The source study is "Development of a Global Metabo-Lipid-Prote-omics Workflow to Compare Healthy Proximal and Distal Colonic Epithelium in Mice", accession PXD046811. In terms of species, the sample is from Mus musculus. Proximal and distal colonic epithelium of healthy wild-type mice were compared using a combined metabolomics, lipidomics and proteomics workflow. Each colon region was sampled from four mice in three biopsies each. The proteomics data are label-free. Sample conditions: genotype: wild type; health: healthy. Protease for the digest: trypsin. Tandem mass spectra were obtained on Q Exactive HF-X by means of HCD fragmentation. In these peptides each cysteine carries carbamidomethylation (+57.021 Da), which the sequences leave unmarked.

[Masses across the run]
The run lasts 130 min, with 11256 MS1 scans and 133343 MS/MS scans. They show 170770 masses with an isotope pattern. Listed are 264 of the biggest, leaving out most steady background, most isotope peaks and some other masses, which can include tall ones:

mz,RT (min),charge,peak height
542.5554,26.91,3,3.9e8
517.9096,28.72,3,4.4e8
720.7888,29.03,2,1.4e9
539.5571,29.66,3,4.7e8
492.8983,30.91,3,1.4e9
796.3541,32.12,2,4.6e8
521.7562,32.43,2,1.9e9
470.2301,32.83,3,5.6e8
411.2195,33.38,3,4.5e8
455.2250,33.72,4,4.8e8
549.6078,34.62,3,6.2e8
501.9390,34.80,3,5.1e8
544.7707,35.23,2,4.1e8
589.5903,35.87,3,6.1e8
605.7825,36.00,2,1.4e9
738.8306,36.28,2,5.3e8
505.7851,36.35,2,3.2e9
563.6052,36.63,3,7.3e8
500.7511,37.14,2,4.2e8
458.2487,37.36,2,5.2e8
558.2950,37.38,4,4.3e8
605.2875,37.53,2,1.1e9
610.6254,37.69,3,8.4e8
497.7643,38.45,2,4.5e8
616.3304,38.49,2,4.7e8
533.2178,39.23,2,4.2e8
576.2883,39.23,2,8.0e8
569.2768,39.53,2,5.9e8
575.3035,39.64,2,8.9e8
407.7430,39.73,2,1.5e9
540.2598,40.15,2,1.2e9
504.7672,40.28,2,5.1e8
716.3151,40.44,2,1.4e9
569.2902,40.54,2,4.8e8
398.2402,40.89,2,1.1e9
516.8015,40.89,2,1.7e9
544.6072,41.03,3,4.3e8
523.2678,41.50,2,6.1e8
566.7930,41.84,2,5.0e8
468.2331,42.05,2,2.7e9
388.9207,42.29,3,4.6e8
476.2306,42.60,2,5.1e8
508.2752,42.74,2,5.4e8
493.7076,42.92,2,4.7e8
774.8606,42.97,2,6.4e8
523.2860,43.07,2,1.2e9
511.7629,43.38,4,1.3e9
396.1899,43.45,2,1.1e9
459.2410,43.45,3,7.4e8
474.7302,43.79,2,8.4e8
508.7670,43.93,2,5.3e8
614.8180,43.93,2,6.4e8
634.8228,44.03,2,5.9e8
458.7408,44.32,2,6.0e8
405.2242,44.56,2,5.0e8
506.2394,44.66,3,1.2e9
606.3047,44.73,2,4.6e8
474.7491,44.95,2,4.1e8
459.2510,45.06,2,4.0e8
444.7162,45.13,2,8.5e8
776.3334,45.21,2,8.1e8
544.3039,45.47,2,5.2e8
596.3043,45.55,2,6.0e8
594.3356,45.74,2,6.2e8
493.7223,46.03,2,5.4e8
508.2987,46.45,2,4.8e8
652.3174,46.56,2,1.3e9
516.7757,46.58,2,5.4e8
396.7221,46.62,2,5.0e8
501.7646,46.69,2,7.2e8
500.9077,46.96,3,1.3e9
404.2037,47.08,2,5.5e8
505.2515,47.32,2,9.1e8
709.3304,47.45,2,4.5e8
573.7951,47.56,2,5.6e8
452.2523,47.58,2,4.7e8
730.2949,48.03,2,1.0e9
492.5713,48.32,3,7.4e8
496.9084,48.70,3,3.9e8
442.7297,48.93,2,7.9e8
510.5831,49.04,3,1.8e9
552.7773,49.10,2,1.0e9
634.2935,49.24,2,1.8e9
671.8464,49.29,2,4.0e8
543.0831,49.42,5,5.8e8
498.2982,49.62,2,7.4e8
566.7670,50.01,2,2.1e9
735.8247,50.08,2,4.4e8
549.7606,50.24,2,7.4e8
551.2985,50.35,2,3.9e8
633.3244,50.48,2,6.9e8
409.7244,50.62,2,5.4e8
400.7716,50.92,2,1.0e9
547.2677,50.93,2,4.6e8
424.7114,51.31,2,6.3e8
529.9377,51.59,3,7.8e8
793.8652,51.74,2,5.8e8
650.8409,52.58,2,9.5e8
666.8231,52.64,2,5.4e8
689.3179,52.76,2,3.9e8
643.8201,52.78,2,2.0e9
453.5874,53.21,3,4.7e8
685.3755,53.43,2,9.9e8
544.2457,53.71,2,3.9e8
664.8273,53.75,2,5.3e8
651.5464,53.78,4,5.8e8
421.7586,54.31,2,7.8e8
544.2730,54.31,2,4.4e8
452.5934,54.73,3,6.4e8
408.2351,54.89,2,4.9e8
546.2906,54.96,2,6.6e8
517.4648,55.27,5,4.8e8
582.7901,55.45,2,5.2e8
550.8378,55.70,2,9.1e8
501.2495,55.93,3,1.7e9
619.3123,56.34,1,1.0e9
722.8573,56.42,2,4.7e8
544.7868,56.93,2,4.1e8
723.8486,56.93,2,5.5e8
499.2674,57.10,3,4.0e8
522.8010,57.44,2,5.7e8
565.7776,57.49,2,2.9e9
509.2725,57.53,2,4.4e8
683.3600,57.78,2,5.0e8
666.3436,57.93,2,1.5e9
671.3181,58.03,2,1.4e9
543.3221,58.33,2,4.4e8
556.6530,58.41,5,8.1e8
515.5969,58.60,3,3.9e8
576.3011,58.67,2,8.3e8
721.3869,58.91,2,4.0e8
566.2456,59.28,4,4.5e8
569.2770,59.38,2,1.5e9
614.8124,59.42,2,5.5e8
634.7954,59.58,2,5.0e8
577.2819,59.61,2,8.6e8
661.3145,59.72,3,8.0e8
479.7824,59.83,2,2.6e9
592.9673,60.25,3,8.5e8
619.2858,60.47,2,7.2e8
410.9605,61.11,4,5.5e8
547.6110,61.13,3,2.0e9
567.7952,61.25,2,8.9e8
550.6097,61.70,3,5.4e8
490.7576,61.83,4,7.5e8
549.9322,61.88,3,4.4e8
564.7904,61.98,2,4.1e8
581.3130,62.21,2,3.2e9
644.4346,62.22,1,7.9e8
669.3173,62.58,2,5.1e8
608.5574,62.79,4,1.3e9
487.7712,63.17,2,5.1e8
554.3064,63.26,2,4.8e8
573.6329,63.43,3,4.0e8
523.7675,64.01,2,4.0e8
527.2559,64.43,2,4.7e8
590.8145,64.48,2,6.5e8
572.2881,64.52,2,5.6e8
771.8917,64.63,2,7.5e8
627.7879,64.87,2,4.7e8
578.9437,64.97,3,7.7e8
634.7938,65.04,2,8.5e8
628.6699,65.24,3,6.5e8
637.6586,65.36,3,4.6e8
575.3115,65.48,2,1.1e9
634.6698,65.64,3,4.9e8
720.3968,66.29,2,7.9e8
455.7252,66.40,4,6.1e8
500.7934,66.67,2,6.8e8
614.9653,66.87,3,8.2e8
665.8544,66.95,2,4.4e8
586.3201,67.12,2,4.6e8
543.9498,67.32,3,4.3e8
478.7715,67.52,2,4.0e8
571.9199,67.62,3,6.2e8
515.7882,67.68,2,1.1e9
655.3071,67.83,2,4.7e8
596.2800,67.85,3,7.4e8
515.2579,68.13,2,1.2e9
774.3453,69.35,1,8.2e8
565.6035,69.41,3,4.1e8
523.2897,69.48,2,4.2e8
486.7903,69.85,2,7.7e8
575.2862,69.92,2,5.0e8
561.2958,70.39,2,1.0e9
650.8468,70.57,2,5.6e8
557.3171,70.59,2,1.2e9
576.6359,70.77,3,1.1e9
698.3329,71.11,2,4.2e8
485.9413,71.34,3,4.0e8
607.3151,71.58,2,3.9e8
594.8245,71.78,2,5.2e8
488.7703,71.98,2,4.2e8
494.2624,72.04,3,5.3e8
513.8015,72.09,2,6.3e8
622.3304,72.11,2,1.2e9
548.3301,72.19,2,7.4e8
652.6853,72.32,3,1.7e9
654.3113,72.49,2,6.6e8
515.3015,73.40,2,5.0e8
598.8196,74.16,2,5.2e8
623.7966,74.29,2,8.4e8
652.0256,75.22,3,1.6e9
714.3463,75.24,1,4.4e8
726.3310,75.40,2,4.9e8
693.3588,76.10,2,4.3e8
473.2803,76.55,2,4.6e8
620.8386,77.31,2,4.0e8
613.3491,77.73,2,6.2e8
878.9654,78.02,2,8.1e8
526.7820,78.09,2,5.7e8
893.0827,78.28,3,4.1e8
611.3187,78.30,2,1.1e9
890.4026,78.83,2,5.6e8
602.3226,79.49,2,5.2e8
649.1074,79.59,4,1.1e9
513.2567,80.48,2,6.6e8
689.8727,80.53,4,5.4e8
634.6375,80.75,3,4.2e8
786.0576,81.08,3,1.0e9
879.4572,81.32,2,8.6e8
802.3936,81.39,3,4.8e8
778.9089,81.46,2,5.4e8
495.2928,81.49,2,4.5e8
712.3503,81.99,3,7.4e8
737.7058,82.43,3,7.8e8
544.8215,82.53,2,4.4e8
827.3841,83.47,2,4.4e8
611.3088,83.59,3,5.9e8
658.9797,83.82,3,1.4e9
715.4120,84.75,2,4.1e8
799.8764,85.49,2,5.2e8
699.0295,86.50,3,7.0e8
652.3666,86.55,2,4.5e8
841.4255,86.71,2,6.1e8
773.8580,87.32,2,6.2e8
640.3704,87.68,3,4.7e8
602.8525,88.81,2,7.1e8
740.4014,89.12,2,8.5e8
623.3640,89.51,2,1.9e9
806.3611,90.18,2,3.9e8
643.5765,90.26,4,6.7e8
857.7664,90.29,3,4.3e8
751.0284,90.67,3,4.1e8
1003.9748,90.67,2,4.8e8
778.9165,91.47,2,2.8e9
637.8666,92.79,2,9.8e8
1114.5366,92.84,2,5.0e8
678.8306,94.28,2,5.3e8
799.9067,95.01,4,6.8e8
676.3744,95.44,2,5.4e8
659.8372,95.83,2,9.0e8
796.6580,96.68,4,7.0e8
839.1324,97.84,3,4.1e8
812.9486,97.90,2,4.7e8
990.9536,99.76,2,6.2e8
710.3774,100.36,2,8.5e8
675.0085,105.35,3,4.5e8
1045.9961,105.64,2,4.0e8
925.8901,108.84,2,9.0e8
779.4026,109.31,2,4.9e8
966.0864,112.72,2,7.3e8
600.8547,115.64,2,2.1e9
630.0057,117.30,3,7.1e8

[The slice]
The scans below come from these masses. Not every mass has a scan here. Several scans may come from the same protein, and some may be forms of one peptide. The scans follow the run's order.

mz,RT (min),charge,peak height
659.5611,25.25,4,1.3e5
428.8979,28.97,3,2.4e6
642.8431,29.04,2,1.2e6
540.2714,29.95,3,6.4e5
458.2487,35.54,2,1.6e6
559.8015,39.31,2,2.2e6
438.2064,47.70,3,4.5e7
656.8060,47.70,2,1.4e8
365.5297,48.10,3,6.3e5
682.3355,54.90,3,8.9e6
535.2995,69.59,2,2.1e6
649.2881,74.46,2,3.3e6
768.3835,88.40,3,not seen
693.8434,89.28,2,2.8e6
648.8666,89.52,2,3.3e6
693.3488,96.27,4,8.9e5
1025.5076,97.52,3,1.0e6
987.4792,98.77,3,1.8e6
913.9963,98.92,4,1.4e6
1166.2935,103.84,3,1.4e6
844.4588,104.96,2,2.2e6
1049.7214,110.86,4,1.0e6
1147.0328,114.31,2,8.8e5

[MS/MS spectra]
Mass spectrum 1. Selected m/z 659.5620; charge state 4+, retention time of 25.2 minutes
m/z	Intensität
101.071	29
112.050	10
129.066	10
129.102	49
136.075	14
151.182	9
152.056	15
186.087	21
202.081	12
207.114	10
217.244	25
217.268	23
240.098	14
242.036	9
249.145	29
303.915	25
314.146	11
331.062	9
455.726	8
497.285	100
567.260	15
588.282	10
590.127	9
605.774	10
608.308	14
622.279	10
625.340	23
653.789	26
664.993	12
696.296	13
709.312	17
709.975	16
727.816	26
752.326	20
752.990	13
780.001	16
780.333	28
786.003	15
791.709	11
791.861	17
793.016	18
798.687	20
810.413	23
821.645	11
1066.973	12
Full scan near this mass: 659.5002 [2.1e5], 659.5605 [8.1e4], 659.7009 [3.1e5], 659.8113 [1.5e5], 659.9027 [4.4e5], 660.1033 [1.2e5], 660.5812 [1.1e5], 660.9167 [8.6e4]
Candidate: no reliable match

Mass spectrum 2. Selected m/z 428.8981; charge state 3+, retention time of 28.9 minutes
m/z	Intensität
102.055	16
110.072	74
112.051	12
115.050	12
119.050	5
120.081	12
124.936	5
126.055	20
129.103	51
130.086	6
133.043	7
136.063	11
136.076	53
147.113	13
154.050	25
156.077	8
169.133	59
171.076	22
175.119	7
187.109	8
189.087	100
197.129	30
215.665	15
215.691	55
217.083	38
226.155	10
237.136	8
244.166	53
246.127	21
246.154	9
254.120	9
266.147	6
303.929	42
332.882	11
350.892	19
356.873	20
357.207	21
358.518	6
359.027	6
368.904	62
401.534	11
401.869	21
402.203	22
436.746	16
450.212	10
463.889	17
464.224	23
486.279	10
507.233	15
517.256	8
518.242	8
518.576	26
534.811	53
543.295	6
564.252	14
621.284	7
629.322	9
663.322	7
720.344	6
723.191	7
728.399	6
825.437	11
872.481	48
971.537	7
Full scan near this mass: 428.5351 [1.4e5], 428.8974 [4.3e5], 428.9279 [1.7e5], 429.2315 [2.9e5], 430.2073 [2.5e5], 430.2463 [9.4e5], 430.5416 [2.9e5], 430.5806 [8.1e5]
Candidate: SEPVSVQKGEPK
Confidence: 99%
Source protein: PDZ and LIM domain protein 5 (Pdlim5, Q8CI51)
Fragment ions:
147.113 → y1
244.166 → y2
187.109 → y3 2+
872.481 → y8
436.746 → y8 2+
971.537 → y9
486.279 → y9 2+
534.811 → y10 2+
356.873 → y10 3+
217.083 → b2
129.103 → y1-H2O
130.086 → y1-NH3
226.155 → y2-H2O
189.087 → a2
102.055 → immonium E
357.207 → y10 3+ iso1

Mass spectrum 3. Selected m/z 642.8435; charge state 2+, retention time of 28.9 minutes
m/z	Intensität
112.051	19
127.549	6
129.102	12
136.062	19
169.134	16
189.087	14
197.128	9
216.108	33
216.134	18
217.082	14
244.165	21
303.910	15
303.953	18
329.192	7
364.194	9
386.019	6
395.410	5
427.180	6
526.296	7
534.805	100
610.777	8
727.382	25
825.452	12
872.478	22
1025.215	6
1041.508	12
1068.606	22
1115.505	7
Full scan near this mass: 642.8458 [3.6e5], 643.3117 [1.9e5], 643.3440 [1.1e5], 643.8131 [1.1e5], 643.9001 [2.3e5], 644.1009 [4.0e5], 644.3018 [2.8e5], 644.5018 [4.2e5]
The same neutral mass as scan 2, at another charge and at about the same time. Shared peaks include that scan's b2, y2, y8 and y10 2+.
Candidate: SEPVSVQKGEPK
Confidence: 90%
Source protein: PDZ and LIM domain protein 5 (Pdlim5, Q8CI51)
Fragment ions:
244.165 → y2
872.478 → y8
1068.606 → y10
534.805 → y10 2+
217.082 → b2
129.102 → y1-H2O
526.296 → y10-NH3 2+
189.087 → a2
169.134 → internal-PV-CO
197.128 → internal-PV

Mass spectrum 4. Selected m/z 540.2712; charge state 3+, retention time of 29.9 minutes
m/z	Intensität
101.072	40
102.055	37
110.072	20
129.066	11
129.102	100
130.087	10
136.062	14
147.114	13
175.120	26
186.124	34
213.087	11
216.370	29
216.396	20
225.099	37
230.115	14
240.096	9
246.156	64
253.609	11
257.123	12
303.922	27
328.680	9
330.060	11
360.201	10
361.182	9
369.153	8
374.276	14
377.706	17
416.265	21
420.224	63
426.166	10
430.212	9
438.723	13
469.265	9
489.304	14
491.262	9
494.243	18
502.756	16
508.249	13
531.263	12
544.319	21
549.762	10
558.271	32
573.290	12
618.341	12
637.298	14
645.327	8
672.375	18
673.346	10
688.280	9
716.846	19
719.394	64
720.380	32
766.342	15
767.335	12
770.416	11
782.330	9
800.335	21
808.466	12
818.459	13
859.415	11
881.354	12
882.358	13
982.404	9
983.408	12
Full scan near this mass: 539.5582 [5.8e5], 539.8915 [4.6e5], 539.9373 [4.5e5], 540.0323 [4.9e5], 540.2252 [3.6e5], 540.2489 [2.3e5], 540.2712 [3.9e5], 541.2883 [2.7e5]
Candidate: GKSGPDEEVTEDKVK as its M+1 isotope
Confidence: 99%
Source protein: Ankyrin-3 (Ank3, G5E8K5)
Fragment ions:
147.114 → y1
374.276 → y3
489.304 → y4
618.341 → y5
719.394 → y6
360.201 → y6 2+
818.459 → y7
716.846 → y13 2+
186.124 → b2
800.335 → b8
129.102 → y1-H2O
130.087 → y1-NH3
782.330 → b8-H2O
102.055 → immonium E

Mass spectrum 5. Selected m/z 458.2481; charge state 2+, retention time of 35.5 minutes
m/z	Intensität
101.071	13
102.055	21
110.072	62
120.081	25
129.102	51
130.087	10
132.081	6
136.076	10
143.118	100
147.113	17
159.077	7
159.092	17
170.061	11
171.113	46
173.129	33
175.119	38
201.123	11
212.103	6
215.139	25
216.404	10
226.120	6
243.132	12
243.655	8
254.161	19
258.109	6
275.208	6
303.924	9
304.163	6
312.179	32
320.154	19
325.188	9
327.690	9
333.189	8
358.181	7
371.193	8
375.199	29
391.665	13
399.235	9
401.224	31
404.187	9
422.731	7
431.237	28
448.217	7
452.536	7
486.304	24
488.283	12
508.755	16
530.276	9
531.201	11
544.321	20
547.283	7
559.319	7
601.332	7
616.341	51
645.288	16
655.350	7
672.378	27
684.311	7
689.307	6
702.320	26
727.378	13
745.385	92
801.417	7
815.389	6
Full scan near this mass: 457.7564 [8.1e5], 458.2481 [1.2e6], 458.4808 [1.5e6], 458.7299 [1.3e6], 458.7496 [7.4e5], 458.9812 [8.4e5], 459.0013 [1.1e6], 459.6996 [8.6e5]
Candidate: AVEGAIAER
Confidence: 99%
Source protein: Zinc finger protein ZPR1 (Zpr1, Q62384)
Fragment ions:
175.119 → y1
304.163 → y2
375.199 → y3
488.283 → y4
559.319 → y5
616.341 → y6
745.385 → y7
422.731 → y8 2+
171.113 → b2
727.378 → y7-H2O
143.118 → a2
258.109 → internal-EGA
102.055 → immonium E
Probably co-isolated: LEQLGAQR [z=2] - b2 243.132, b3 371.193, y4 431.237, y5 544.321, y6 672.378

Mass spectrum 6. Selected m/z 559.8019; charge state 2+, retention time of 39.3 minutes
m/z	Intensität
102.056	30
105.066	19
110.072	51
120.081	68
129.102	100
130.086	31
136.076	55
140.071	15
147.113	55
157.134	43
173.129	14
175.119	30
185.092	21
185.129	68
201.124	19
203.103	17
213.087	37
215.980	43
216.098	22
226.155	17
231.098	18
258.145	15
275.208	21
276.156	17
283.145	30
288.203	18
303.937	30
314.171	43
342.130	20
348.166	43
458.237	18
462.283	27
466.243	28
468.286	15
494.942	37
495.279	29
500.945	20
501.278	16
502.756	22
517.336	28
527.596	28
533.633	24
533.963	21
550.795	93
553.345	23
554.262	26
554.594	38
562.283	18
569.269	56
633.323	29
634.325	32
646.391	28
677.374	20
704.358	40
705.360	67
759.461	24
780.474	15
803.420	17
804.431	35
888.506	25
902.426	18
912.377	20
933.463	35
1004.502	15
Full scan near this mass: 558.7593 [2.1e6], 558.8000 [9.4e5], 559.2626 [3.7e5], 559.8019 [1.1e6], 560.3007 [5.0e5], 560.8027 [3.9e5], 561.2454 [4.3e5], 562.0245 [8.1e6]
Candidate: ETELELKEK
Confidence: 99%
Source protein: Septin-8 (Septin8, Q8CHH9)
Fragment ions:
147.113 → y1
276.156 → y2
517.336 → y4
759.461 → y6
888.506 → y7
495.279 → y8 2+
231.098 → b2
129.102 → y1-H2O
130.086 → y1-NH3
258.145 → y2-H2O
213.087 → b2-H2O
342.130 → b3-H2O
102.056 → a1
203.103 → a2
550.795 → parent-H2O 2+

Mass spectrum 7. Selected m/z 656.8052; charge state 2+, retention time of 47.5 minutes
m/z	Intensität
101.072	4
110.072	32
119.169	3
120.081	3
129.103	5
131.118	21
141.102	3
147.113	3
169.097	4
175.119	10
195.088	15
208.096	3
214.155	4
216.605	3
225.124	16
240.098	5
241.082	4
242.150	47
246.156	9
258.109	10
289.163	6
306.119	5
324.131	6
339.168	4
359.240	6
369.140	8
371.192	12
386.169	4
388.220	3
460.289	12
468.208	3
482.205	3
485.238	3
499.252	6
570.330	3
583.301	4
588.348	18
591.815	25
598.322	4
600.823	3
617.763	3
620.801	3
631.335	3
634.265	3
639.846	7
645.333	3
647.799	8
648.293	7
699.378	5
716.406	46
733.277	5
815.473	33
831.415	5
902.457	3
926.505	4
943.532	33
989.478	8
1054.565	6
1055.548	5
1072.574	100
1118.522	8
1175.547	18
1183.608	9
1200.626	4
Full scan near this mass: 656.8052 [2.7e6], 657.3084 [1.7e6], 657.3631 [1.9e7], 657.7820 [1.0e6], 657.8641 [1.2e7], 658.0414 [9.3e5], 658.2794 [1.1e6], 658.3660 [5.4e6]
Candidate: HGESAWNLENR
Confidence: 99%
Source protein: Phosphoglycerate mutase 1 (Pgam1, Q9DBJ1)
Fragment ions:
175.119 → y1
289.163 → y2
645.333 → y5
831.415 → y6
902.457 → y7
989.478 → y8
1118.522 → y9
1175.547 → y10
195.088 → b2
324.131 → b3
482.205 → b5
306.119 → b3-H2O
647.799 → parent-H2O 2+
648.293 → parent-NH3 2+
110.072 → immonium H
Probably co-isolated: IQEQVQQTLAR [z=2] - b2 242.150, y2 246.156, y3 359.240, b3 371.192, y4 460.289, b4 499.252, y5 588.348, b5 598.322, y6 716.406, y7 815.473, y8 943.532, y9 1072.574

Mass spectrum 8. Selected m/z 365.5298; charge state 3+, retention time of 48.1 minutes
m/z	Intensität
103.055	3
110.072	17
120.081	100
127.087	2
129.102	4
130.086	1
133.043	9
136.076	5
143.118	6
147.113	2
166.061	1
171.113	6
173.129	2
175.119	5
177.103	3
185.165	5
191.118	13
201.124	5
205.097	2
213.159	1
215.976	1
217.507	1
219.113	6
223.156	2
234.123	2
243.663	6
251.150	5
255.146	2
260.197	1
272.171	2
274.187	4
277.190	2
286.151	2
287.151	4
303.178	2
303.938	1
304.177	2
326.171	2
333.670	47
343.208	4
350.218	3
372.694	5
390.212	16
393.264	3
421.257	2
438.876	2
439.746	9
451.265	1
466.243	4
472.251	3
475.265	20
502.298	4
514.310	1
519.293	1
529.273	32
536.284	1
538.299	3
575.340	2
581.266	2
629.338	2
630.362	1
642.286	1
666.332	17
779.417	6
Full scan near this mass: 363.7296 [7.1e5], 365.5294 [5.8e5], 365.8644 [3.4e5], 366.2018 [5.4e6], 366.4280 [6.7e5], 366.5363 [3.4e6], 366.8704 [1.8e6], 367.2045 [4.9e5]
Candidate: FRPLDYQR
Confidence: 99%
Source protein: Thiamine-triphosphatase (Thtpa, Q8JZL3)
Fragment ions:
175.119 → y1
303.178 → y2
466.243 → y3
581.266 → y4
304.177 → b2
514.310 → b4
629.338 → b5
286.151 → y2-NH3
287.151 → b2-NH3
326.171 → internal-PLD
120.081 → immonium F
136.076 → immonium Y
Probably co-isolated: FAVLHGEAPR [z=3] - b2 219.113, y2 272.171, y3 343.208, y4 472.251, y5 529.273, y6 666.332, y7 779.417

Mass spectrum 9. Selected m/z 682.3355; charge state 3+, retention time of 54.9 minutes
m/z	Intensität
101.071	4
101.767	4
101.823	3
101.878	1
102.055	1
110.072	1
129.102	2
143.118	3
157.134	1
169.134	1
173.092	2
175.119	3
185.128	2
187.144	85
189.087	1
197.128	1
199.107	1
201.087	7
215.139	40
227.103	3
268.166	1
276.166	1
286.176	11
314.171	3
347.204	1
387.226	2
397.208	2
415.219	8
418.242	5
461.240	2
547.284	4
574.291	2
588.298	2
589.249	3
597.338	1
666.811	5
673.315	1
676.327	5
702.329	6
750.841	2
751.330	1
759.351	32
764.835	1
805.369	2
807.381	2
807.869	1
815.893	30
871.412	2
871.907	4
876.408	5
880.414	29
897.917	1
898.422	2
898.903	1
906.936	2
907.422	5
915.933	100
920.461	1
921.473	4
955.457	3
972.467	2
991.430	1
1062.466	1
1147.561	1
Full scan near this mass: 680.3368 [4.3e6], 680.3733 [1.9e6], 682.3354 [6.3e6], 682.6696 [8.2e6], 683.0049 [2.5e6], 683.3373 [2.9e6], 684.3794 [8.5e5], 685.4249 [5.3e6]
Candidate: TLAEINANRADAEEEAATR
Confidence: 99%
Source protein: Cytoplasmic dynein 1 intermediate chain 2 (Dync1i2, O88487)
Fragment ions:
175.119 → y1
276.166 → y2
347.204 → y3
418.242 → y4
547.284 → y5
676.327 → y6
805.369 → y7
876.408 → y8
991.430 → y9
1062.466 → y10
666.811 → y12 2+
702.329 → y13 2+
759.351 → y14 2+
815.893 → y15 2+
880.414 → y16 2+
915.933 → y17 2+
972.467 → y18 2+
215.139 → b2
286.176 → b3
415.219 → b4
750.841 → y14-NH3 2+
807.381 → y15-NH3 2+
871.412 → y16-H2O 2+
871.907 → y16-NH3 2+
906.936 → y17-H2O 2+
907.422 → y17-NH3 2+
197.128 → b2-H2O
268.166 → b3-H2O
397.208 → b4-H2O
187.144 → a2
387.226 → a4
157.134 → internal-LA-CO
173.092 → internal-AT
185.128 → internal-LA
201.087 → internal-AE
314.171 → internal-LAE
102.055 → immonium E

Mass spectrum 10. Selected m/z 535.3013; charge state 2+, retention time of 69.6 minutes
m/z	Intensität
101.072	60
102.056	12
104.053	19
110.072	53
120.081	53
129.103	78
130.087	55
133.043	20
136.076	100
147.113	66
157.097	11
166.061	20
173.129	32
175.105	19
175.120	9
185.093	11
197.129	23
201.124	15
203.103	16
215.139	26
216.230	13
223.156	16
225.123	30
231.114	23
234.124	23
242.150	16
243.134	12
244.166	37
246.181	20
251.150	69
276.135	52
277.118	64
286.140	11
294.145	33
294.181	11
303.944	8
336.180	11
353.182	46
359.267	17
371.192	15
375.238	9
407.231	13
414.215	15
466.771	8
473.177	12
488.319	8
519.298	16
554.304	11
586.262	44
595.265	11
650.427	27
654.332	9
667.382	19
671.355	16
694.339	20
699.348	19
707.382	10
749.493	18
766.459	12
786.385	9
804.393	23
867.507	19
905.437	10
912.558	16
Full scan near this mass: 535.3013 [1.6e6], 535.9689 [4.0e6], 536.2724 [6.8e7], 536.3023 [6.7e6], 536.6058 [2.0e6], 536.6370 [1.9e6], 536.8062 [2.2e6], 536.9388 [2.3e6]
Candidate: TTTVIFYPK
Confidence: 99%
Source protein: Putative glutathione-specific gamma-glutamylcyclotransferase 2 (Chac2, Q9CQG1)
Fragment ions:
147.113 → y1
244.166 → y2
407.231 → y3
554.304 → y4
667.382 → y5
766.459 → y6
867.507 → y7
203.103 → b2
129.103 → y1-H2O
130.087 → y1-NH3
185.093 → b2-H2O
286.140 → b3-H2O
175.105 → a2
120.081 → immonium F
136.076 → immonium Y

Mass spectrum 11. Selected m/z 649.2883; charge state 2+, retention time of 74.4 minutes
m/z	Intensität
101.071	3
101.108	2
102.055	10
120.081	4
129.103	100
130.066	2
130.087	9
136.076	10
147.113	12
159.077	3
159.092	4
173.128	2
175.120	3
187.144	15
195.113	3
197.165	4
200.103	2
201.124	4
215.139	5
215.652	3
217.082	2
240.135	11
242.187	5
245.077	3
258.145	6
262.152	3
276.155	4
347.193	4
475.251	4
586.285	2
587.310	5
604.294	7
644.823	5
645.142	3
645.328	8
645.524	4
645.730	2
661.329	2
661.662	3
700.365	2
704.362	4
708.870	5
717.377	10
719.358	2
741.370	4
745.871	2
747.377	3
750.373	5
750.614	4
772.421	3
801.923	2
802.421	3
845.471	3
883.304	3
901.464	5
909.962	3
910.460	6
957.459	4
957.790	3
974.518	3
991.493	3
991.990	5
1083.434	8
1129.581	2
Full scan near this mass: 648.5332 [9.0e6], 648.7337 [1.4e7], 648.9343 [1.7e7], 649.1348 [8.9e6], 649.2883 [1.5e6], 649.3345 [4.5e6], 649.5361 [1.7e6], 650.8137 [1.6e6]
Candidate: TISLCCWDSR
Confidence: 70%
Source protein: Cleavage stimulation factor subunit 1 (Cstf1, Q99LC2), if the peptide is right
Fragment ions:
175.120 → y1
262.152 → y2
1083.434 → y8
215.139 → b2
187.144 → a2
159.092 → immonium W

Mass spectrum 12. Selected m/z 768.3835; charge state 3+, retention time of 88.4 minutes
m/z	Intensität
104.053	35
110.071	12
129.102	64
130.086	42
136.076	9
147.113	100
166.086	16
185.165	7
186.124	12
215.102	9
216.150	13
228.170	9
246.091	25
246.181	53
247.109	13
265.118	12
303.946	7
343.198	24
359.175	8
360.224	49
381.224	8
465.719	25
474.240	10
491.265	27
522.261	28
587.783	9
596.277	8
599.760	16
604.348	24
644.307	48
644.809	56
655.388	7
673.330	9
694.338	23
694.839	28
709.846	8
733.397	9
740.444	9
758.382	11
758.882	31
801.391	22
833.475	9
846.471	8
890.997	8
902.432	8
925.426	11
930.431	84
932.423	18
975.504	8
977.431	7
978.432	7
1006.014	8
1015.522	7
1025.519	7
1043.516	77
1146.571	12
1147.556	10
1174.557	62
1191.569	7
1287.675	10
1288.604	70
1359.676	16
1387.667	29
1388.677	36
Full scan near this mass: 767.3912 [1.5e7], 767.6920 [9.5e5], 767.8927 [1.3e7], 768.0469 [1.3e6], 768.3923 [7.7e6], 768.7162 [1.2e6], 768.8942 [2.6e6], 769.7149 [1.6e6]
Candidate: KSQRWDEMNILATYHPADK
Confidence: 60%
Source protein: RIKEN cDNA 2810408A11 gene (2810408A11Rik, Q6NSU2), if the peptide is right
Fragment ions:
147.113 → y1
902.432 → y8
1015.522 → y9
801.391 → b6
930.431 → b7
465.719 → b7 2+
1288.604 → b10
644.809 → b10 2+
129.102 → y1-H2O
130.086 → y1-NH3
359.175 → internal-MNI
104.053 → immonium M
110.071 → immonium H
136.076 → immonium Y

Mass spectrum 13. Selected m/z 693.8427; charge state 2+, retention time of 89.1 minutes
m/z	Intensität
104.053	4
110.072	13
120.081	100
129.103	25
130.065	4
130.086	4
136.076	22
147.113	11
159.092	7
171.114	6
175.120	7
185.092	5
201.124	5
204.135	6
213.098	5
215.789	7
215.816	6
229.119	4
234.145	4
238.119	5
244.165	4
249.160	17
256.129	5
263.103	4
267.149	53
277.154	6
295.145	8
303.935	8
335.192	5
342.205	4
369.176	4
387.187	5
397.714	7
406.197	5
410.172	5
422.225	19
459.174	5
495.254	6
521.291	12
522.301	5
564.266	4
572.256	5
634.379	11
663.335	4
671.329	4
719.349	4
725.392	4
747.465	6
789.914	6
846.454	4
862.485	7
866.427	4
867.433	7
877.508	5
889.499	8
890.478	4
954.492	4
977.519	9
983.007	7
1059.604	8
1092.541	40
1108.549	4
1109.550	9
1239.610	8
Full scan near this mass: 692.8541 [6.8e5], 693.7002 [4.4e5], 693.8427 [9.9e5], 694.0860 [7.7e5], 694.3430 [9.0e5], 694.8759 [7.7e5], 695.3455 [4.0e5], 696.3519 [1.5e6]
Candidate: FFDDDLLVSTSK
Confidence: 99%
Source protein: Retinal rod rhodopsin-sensitive cGMP 3',5'-cyclic phosphodiesterase subunit delta (Pde6d, O55057)
Fragment ions:
147.113 → y1
234.145 → y2
335.192 → y3
422.225 → y4
521.291 → y5
634.379 → y6
747.465 → y7
862.485 → y8
977.519 → y9
1092.541 → y10
1239.610 → y11
295.145 → b2
410.172 → b3
129.103 → y1-H2O
130.086 → y1-NH3
267.149 → a2
201.124 → internal-DL-CO
229.119 → internal-DL
263.103 → internal-FD
342.205 → internal-DLL
459.174 → internal-DDDL
120.081 → immonium F

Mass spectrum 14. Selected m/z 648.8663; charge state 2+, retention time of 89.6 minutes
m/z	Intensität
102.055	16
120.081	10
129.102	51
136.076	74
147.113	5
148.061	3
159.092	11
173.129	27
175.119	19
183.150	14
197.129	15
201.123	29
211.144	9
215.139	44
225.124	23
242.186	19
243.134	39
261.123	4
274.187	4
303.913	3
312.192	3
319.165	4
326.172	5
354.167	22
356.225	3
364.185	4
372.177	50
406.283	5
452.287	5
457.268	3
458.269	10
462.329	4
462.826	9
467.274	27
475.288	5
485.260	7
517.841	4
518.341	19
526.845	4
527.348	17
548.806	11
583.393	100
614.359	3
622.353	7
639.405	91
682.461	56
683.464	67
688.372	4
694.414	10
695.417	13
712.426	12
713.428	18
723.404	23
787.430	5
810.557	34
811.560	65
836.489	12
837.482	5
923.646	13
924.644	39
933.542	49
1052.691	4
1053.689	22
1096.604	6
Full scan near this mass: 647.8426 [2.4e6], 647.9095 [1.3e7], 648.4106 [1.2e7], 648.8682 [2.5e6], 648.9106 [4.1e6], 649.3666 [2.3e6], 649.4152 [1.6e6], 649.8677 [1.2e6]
Candidate: SLYPLTFTQVK
Confidence: 99%
Source protein: Beta-galactosidase (Glb1, P23780)
Fragment ions:
147.113 → y1
475.288 → y4
622.353 → y5
723.404 → y6
836.489 → y7
933.542 → y8
467.274 → y8 2+
1096.604 → y9
548.806 → y9 2+
201.123 → b2
364.185 → b3
129.102 → y1-H2O
173.129 → a2
312.192 → internal-PLT
120.081 → immonium F
136.076 → immonium Y
Probably co-isolated: ELELKVPLVVR [z=2] - y1 175.119, b2 243.134, y2 274.187, b3 372.177, b4 485.260, y5 583.393, y6 682.461, b6 712.426, y7 810.557, y8 923.646

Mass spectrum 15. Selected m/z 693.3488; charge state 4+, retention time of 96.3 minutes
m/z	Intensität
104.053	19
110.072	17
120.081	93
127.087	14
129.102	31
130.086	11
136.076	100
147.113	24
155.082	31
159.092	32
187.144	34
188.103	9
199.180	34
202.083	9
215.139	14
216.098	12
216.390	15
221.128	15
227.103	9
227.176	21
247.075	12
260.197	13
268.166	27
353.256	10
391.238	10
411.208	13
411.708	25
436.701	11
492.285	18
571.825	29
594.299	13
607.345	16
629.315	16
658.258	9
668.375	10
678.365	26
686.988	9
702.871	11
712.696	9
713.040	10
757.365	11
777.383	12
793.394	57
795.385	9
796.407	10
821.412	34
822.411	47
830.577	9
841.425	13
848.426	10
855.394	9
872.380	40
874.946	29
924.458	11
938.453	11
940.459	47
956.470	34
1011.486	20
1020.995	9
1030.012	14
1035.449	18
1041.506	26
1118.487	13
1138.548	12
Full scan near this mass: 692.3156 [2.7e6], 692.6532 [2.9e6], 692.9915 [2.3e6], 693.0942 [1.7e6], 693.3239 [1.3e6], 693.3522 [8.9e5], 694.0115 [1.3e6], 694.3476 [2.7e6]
Candidate: GPLINSEFYTGWLDHWGKPHSTVK as its M+1 isotope
Confidence: 45%
Alternative assignments: GPLIN(deam)SEFYTGWLDHWGKPHSTVK (35%)
Source protein: Beta-galactosidase (Glb1, P23780)
Fragment ions (first sequence):
147.113 → y1
668.375 → y6
702.871 → y12 2+
874.946 → y15 2+
956.470 → y16 2+
1030.012 → y17 2+
155.082 → b2
268.166 → b3
129.102 → y1-H2O
130.086 → y1-NH3
1020.995 → y17-H2O 2+
127.087 → a2
110.072 → immonium H
120.081 → immonium F
136.076 → immonium Y
159.092 → immonium W

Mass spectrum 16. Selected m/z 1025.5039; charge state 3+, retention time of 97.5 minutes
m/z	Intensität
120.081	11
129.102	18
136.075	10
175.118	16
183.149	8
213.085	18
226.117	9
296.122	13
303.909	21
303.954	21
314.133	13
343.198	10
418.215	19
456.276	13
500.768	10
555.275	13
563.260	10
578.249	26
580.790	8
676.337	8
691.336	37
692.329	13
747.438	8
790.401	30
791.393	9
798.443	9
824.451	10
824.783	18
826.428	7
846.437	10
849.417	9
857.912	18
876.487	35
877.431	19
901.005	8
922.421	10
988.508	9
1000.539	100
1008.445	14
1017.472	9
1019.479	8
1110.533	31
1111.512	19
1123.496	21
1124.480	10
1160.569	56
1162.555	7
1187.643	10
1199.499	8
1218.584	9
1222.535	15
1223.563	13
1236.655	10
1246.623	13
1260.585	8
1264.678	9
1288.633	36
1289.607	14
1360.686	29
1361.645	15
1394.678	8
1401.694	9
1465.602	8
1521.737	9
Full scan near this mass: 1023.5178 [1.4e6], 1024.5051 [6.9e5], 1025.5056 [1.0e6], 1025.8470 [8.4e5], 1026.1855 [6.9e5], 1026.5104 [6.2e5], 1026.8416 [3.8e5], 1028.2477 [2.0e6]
Candidate: GSVVLKYEPDSANPDTLQCPIVLCGWR
Confidence: 99%
Source protein: RNA cytosine C(5)-methyltransferase NSUN2 (Nsun2, Q1HFZ0)
Fragment ions:
175.118 → y1
418.215 → y3
578.249 → y4
691.336 → y5
790.401 → y6
1000.539 → y8
500.768 → y8 2+
1160.569 → y9
580.790 → y9 2+
1288.633 → y10
1401.694 → y11
857.912 → y14 2+
343.198 → b4
456.276 → b5
747.438 → b7
876.487 → b8
1246.623 → b12
1360.686 → b13
849.417 → y14-NH3 2+
226.117 → b3-H2O
213.085 → internal-PD
296.122 → internal-PDT-H2O
314.133 → internal-PDT
555.275 → internal-PDTLQ
136.075 → immonium Y

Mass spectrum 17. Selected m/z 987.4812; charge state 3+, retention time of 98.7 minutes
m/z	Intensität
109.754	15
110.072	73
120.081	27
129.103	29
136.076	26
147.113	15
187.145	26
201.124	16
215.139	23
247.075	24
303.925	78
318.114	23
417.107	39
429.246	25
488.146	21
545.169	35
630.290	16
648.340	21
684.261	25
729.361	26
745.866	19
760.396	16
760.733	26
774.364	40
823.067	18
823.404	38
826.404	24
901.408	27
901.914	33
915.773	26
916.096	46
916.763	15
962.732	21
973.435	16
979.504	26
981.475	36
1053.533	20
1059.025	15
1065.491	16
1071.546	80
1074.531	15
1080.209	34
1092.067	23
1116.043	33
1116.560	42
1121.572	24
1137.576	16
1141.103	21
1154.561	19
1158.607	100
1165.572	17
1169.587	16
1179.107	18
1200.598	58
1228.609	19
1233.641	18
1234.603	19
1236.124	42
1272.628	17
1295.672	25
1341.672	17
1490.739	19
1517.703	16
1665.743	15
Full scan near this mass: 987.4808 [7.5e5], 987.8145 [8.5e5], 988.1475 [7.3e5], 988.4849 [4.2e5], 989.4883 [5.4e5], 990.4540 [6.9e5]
Candidate: TLYDHVDEVTCLAFHPTEQILASGSR as its M+1 isotope
Confidence: 40%
Source protein: Cleavage stimulation factor subunit 1 (Cstf1, Q99LC2), if the peptide is right
Fragment ions:
1158.607 → y11
1295.672 → y12
648.340 → y12 2+
1116.043 → y20 2+
1165.572 → y21 2+
915.773 → y24 3+
215.139 → b2
630.290 → b5
729.361 → b6
973.435 → b8
1517.703 → b13
901.408 → b15 2+
187.145 → a2
981.475 → parent-NH3 3+
110.072 → immonium H
120.081 → immonium F
136.076 → immonium Y
901.914 → b15 2+ iso1

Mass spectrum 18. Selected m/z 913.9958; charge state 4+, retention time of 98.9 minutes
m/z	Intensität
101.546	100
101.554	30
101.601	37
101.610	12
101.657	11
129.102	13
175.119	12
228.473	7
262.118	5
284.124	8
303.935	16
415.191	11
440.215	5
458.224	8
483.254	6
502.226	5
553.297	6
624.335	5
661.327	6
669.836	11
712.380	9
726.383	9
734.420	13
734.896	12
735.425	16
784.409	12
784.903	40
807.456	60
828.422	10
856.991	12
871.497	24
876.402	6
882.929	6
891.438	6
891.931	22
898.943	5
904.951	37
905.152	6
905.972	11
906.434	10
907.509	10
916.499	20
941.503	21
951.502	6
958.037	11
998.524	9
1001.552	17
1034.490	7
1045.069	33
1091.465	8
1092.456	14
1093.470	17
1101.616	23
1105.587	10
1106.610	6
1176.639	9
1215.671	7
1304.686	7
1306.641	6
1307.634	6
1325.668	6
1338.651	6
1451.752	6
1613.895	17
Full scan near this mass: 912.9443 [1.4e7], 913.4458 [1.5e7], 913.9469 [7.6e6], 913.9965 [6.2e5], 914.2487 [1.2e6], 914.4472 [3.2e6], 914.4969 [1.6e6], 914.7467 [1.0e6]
Candidate: IKQESNQIGPEGGILSSTTVPLVQASFPEGALTKR
Confidence: 90%
Source protein: Ankyrin-3 (Ank3, G5E8K5)
Fragment ions:
175.119 → y1
871.497 → y8
1105.587 → y10
553.297 → y10 2+
1176.639 → y11
1304.686 → y12
1613.895 → y15
807.456 → y15 2+
856.991 → y16 2+
907.509 → y17 2+
958.037 → y18 2+
1001.552 → y19 2+
1045.069 → y20 2+
1101.616 → y21 2+
828.422 → b7
941.503 → b8
998.524 → b9
1338.651 → b13
669.836 → b13 2+
1451.752 → b14
726.383 → b14 2+
661.327 → b13-NH3 2+
284.124 → internal-GPE

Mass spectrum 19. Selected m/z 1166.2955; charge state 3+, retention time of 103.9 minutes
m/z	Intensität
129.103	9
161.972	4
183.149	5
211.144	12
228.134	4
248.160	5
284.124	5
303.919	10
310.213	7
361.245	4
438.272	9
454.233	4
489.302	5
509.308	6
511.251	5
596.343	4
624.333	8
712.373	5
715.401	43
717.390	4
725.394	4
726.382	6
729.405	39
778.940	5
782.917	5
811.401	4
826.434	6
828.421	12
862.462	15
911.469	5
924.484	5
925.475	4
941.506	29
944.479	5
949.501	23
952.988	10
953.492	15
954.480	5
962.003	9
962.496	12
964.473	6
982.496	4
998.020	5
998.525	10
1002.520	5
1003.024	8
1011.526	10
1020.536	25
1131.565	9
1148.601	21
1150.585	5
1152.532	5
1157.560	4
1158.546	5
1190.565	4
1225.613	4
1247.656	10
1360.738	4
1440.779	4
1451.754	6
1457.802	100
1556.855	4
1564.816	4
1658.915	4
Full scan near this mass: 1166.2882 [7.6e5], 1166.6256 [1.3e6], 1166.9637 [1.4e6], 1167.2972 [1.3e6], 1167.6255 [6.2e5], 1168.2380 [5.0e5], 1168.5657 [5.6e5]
Relative to scan 18, this peptide measures about 156.09 Da lighter. Shared peaks include scan 18's b7, b8, b9, b14 and b14 2+. Shifted by that mass: that scan's y8 to 715.401 (y7 here), y10 to 949.501 (y9 here), y11 to 1020.536 (y10 here), y12 to 1148.601 (y11 here), y15 to 1457.802 (y14 here).
Candidate: IKQESNQIGPEGGILSSTTVPLVQASFPEGALTK
Confidence: 99%
Source protein: Ankyrin-3 (Ank3, G5E8K5)
Fragment ions:
248.160 → y2
361.245 → y3
489.302 → y5
715.401 → y7
862.462 → y8
949.501 → y9
1020.536 → y10
1148.601 → y11
1247.656 → y12
624.333 → y12 2+
1360.738 → y13
1457.802 → y14
729.405 → y14 2+
1556.855 → y15
778.940 → y15 2+
828.421 → b7
941.506 → b8
998.525 → b9
1451.754 → b14
726.382 → b14 2+
1564.816 → b15
782.917 → b15 2+
826.434 → b16 2+
129.103 → y1-H2O
1002.520 → y10-H2O
1131.565 → y11-NH3
1440.779 → y14-NH3
811.401 → b7-NH3
924.484 → b8-NH3
911.469 → b18-H2O 2+
962.003 → b19-H2O 2+
962.496 → b19-NH3 2+
1011.526 → b20-H2O 2+
183.149 → internal-PL-CO
211.144 → internal-PL
228.134 → internal-VQ
284.124 → internal-GPE
310.213 → internal-VPL
438.272 → internal-PLVQ
509.308 → internal-PLVQA
596.343 → internal-PLVQAS

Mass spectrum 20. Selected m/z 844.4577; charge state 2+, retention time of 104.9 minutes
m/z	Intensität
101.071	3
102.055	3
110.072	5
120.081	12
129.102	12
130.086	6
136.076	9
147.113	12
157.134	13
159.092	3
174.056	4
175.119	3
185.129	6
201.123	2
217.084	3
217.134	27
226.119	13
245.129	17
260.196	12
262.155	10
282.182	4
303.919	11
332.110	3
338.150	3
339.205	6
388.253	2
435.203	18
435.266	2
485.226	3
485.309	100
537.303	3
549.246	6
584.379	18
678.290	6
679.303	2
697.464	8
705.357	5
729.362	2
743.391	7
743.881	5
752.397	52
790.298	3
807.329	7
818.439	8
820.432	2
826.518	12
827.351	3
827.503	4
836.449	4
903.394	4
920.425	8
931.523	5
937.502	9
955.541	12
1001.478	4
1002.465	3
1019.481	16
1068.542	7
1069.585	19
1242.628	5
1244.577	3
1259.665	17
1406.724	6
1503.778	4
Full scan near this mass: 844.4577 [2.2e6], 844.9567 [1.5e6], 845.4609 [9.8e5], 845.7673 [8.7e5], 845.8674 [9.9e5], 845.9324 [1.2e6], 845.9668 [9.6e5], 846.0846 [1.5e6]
Candidate: ALPFW(kyn)NEEIVPQIK
Confidence: 90%
Source protein: Phosphoglycerate mutase 1 (Pgam1, Q9DBJ1)
Fragment ions:
147.113 → y1
260.196 → y2
388.253 → y3
485.309 → y4
584.379 → y5
697.464 → y6
826.518 → y7
955.541 → y8
1069.585 → y9
1259.665 → y10
1406.724 → y11
1503.778 → y12
752.397 → y12 2+
185.129 → b2
282.182 → b3
129.102 → y1-H2O
130.086 → y1-NH3
1242.628 → y10-NH3
743.391 → y12-H2O 2+
743.881 → y12-NH3 2+
157.134 → a2
217.134 → internal-PF-CO
226.119 → internal-PQ
245.129 → internal-PF
338.150 → internal-FW(kyn)
339.205 → internal-PQI
435.203 → internal-PFW(kyn)
549.246 → internal-PFW(kyn)N
678.290 → internal-PFW(kyn)NE
807.329 → internal-PFW(kyn)NEE
101.071 → immonium Q
102.055 → immonium E
120.081 → immonium F
159.092 → immonium W

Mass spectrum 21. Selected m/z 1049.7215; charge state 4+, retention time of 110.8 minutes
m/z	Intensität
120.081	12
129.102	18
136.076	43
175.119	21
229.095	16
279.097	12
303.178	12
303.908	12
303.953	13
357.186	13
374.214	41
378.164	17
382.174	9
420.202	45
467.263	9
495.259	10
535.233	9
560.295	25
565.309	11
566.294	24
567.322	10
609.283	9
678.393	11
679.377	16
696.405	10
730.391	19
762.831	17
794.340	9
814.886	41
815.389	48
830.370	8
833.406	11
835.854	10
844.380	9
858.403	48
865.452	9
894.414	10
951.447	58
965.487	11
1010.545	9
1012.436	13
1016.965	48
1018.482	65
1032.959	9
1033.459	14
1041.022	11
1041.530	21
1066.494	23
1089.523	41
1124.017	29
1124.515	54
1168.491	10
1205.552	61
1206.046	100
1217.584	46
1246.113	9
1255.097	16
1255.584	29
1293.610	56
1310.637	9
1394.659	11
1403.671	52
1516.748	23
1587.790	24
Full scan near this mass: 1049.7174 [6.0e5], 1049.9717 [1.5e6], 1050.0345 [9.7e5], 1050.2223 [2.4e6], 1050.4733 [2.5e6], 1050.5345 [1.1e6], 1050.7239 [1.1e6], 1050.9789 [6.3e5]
Candidate: NNKPLYSFEDNSDYVYDVMWSPTHPALFACVDGMGR
Confidence: 99%
Source protein: Cytoplasmic dynein 1 intermediate chain 2 (Dync1i2, O88487)
Fragment ions:
175.119 → y1
420.202 → y4
535.233 → y5
794.340 → y7
1012.436 → y9
1293.610 → y12
814.886 → y15 2+
858.403 → y16 2+
951.447 → y17 2+
1016.965 → y18 2+
1066.494 → y19 2+
1124.017 → y20 2+
1205.552 → y21 2+
1255.097 → y22 2+
229.095 → b2
357.186 → b3
567.322 → b5
730.391 → b6
762.831 → b13 2+
844.380 → b14 2+
1032.959 → b17 2+
835.854 → b14-NH3 2+
279.097 → internal-DY
378.164 → internal-DYV
120.081 → immonium F
136.076 → immonium Y
815.389 → y15 2+ iso1
1033.459 → b17 2+ iso1
1124.515 → y20 2+ iso1
1206.046 → y21 2+ iso1

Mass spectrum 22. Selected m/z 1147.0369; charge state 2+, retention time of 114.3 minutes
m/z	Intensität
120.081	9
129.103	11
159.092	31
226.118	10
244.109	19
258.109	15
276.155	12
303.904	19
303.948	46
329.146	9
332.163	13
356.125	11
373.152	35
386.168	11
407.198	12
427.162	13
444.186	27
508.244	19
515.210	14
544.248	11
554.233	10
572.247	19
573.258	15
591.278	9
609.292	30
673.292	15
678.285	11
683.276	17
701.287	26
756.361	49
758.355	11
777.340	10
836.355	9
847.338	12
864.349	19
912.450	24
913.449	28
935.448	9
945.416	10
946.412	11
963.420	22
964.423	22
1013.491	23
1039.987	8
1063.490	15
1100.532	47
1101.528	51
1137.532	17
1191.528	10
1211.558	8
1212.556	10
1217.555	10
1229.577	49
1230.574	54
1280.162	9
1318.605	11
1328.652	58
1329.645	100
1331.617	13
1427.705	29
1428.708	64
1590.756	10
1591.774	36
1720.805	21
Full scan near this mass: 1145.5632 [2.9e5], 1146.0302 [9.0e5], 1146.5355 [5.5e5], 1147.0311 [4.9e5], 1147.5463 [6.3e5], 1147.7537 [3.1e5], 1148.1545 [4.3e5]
Candidate: DVPYAAMGGLTGFSSLAEGYMR
Confidence: 40%
Alternative assignments: DLVDFASTSQAFGEDPLSHEK (15%)
Source protein: Protein FAM221A (Fam221a, Q8C790), if the peptide is right
Fragment ions (first sequence):
1013.491 → y9
1217.555 → y11
609.292 → y11 2+
1318.605 → y12
1039.987 → y20 2+
120.081 → immonium F

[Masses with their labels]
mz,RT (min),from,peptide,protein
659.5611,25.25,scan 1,no label,-
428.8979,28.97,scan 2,SEPVSVQKGEPK,Pdlim5
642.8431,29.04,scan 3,SEPVSVQKGEPK,Pdlim5
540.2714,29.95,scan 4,GKSGPDEEVTEDKVK as its M+1 isotope,Ank3
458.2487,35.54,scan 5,AVEGAIAER,Zpr1
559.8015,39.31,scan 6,ETELELKEK,Septin8
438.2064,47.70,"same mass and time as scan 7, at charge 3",HGESAWNLENR,Pgam1
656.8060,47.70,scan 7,HGESAWNLENR,Pgam1
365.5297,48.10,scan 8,FRPLDYQR,Thtpa
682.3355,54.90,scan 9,TLAEINANRADAEEEAATR,Dync1i2
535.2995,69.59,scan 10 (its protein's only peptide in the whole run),TTTVIFYPK,Chac2 (rests on one peptide)
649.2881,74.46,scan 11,TISLCCWDSR (uncertain),"Cstf1, if the peptide is right"
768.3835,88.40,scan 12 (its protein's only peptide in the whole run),KSQRWDEMNILATYHPADK (uncertain),"RIKEN cDNA 2810408A11 gene (Q6NSU2), if the peptide is right (rests on one peptide)"
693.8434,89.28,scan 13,FFDDDLLVSTSK,Pde6d
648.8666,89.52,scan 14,SLYPLTFTQVK,Glb1
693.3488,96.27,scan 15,GPLINSEFYTGWLDHWGKPHSTVK as its M+1 isotope (uncertain),Glb1
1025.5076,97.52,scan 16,GSVVLKYEPDSANPDTLQCPIVLCGWR,Nsun2
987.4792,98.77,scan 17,TLYDHVDEVTCLAFHPTEQILASGSR as its M+1 isotope (only a guess),"Cstf1, if the peptide is right"
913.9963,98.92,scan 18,IKQESNQIGPEGGILSSTTVPLVQASFPEGALTKR,Ank3
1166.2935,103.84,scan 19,IKQESNQIGPEGGILSSTTVPLVQASFPEGALTK,Ank3
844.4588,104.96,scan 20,ALPFW(kyn)NEEIVPQIK,Pgam1
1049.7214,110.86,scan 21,NNKPLYSFEDNSDYVYDVMWSPTHPALFACVDGMGR,Dync1i2
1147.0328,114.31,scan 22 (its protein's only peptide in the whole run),DVPYAAMGGLTGFSSLAEGYMR (only a guess),"Fam221a, if the peptide is right (rests on one peptide)"

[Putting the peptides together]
- Scans 4, 18 and 19: 3 peptides of Ankyrin-3 (Ank3, G5E8K5). These scans cover residues 1141-1175 and 1729-1743 of its 1961 residues.
- Scans 7 and 20: 2 peptides of Phosphoglycerate mutase 1 (Pgam1, Q9DBJ1). These scans cover residues 11-21 and 163-176 of its 254 residues.
- Scans 9 and 21: 2 peptides of Cytoplasmic dynein 1 intermediate chain 2 (Dync1i2, O88487). These scans cover residues 487-522 and 591-609 of its 612 residues.
- Scans 14 and 15: 2 peptides of Beta-galactosidase (Glb1, P23780). These scans cover residues 263-286 and 401-411 of its 647 residues.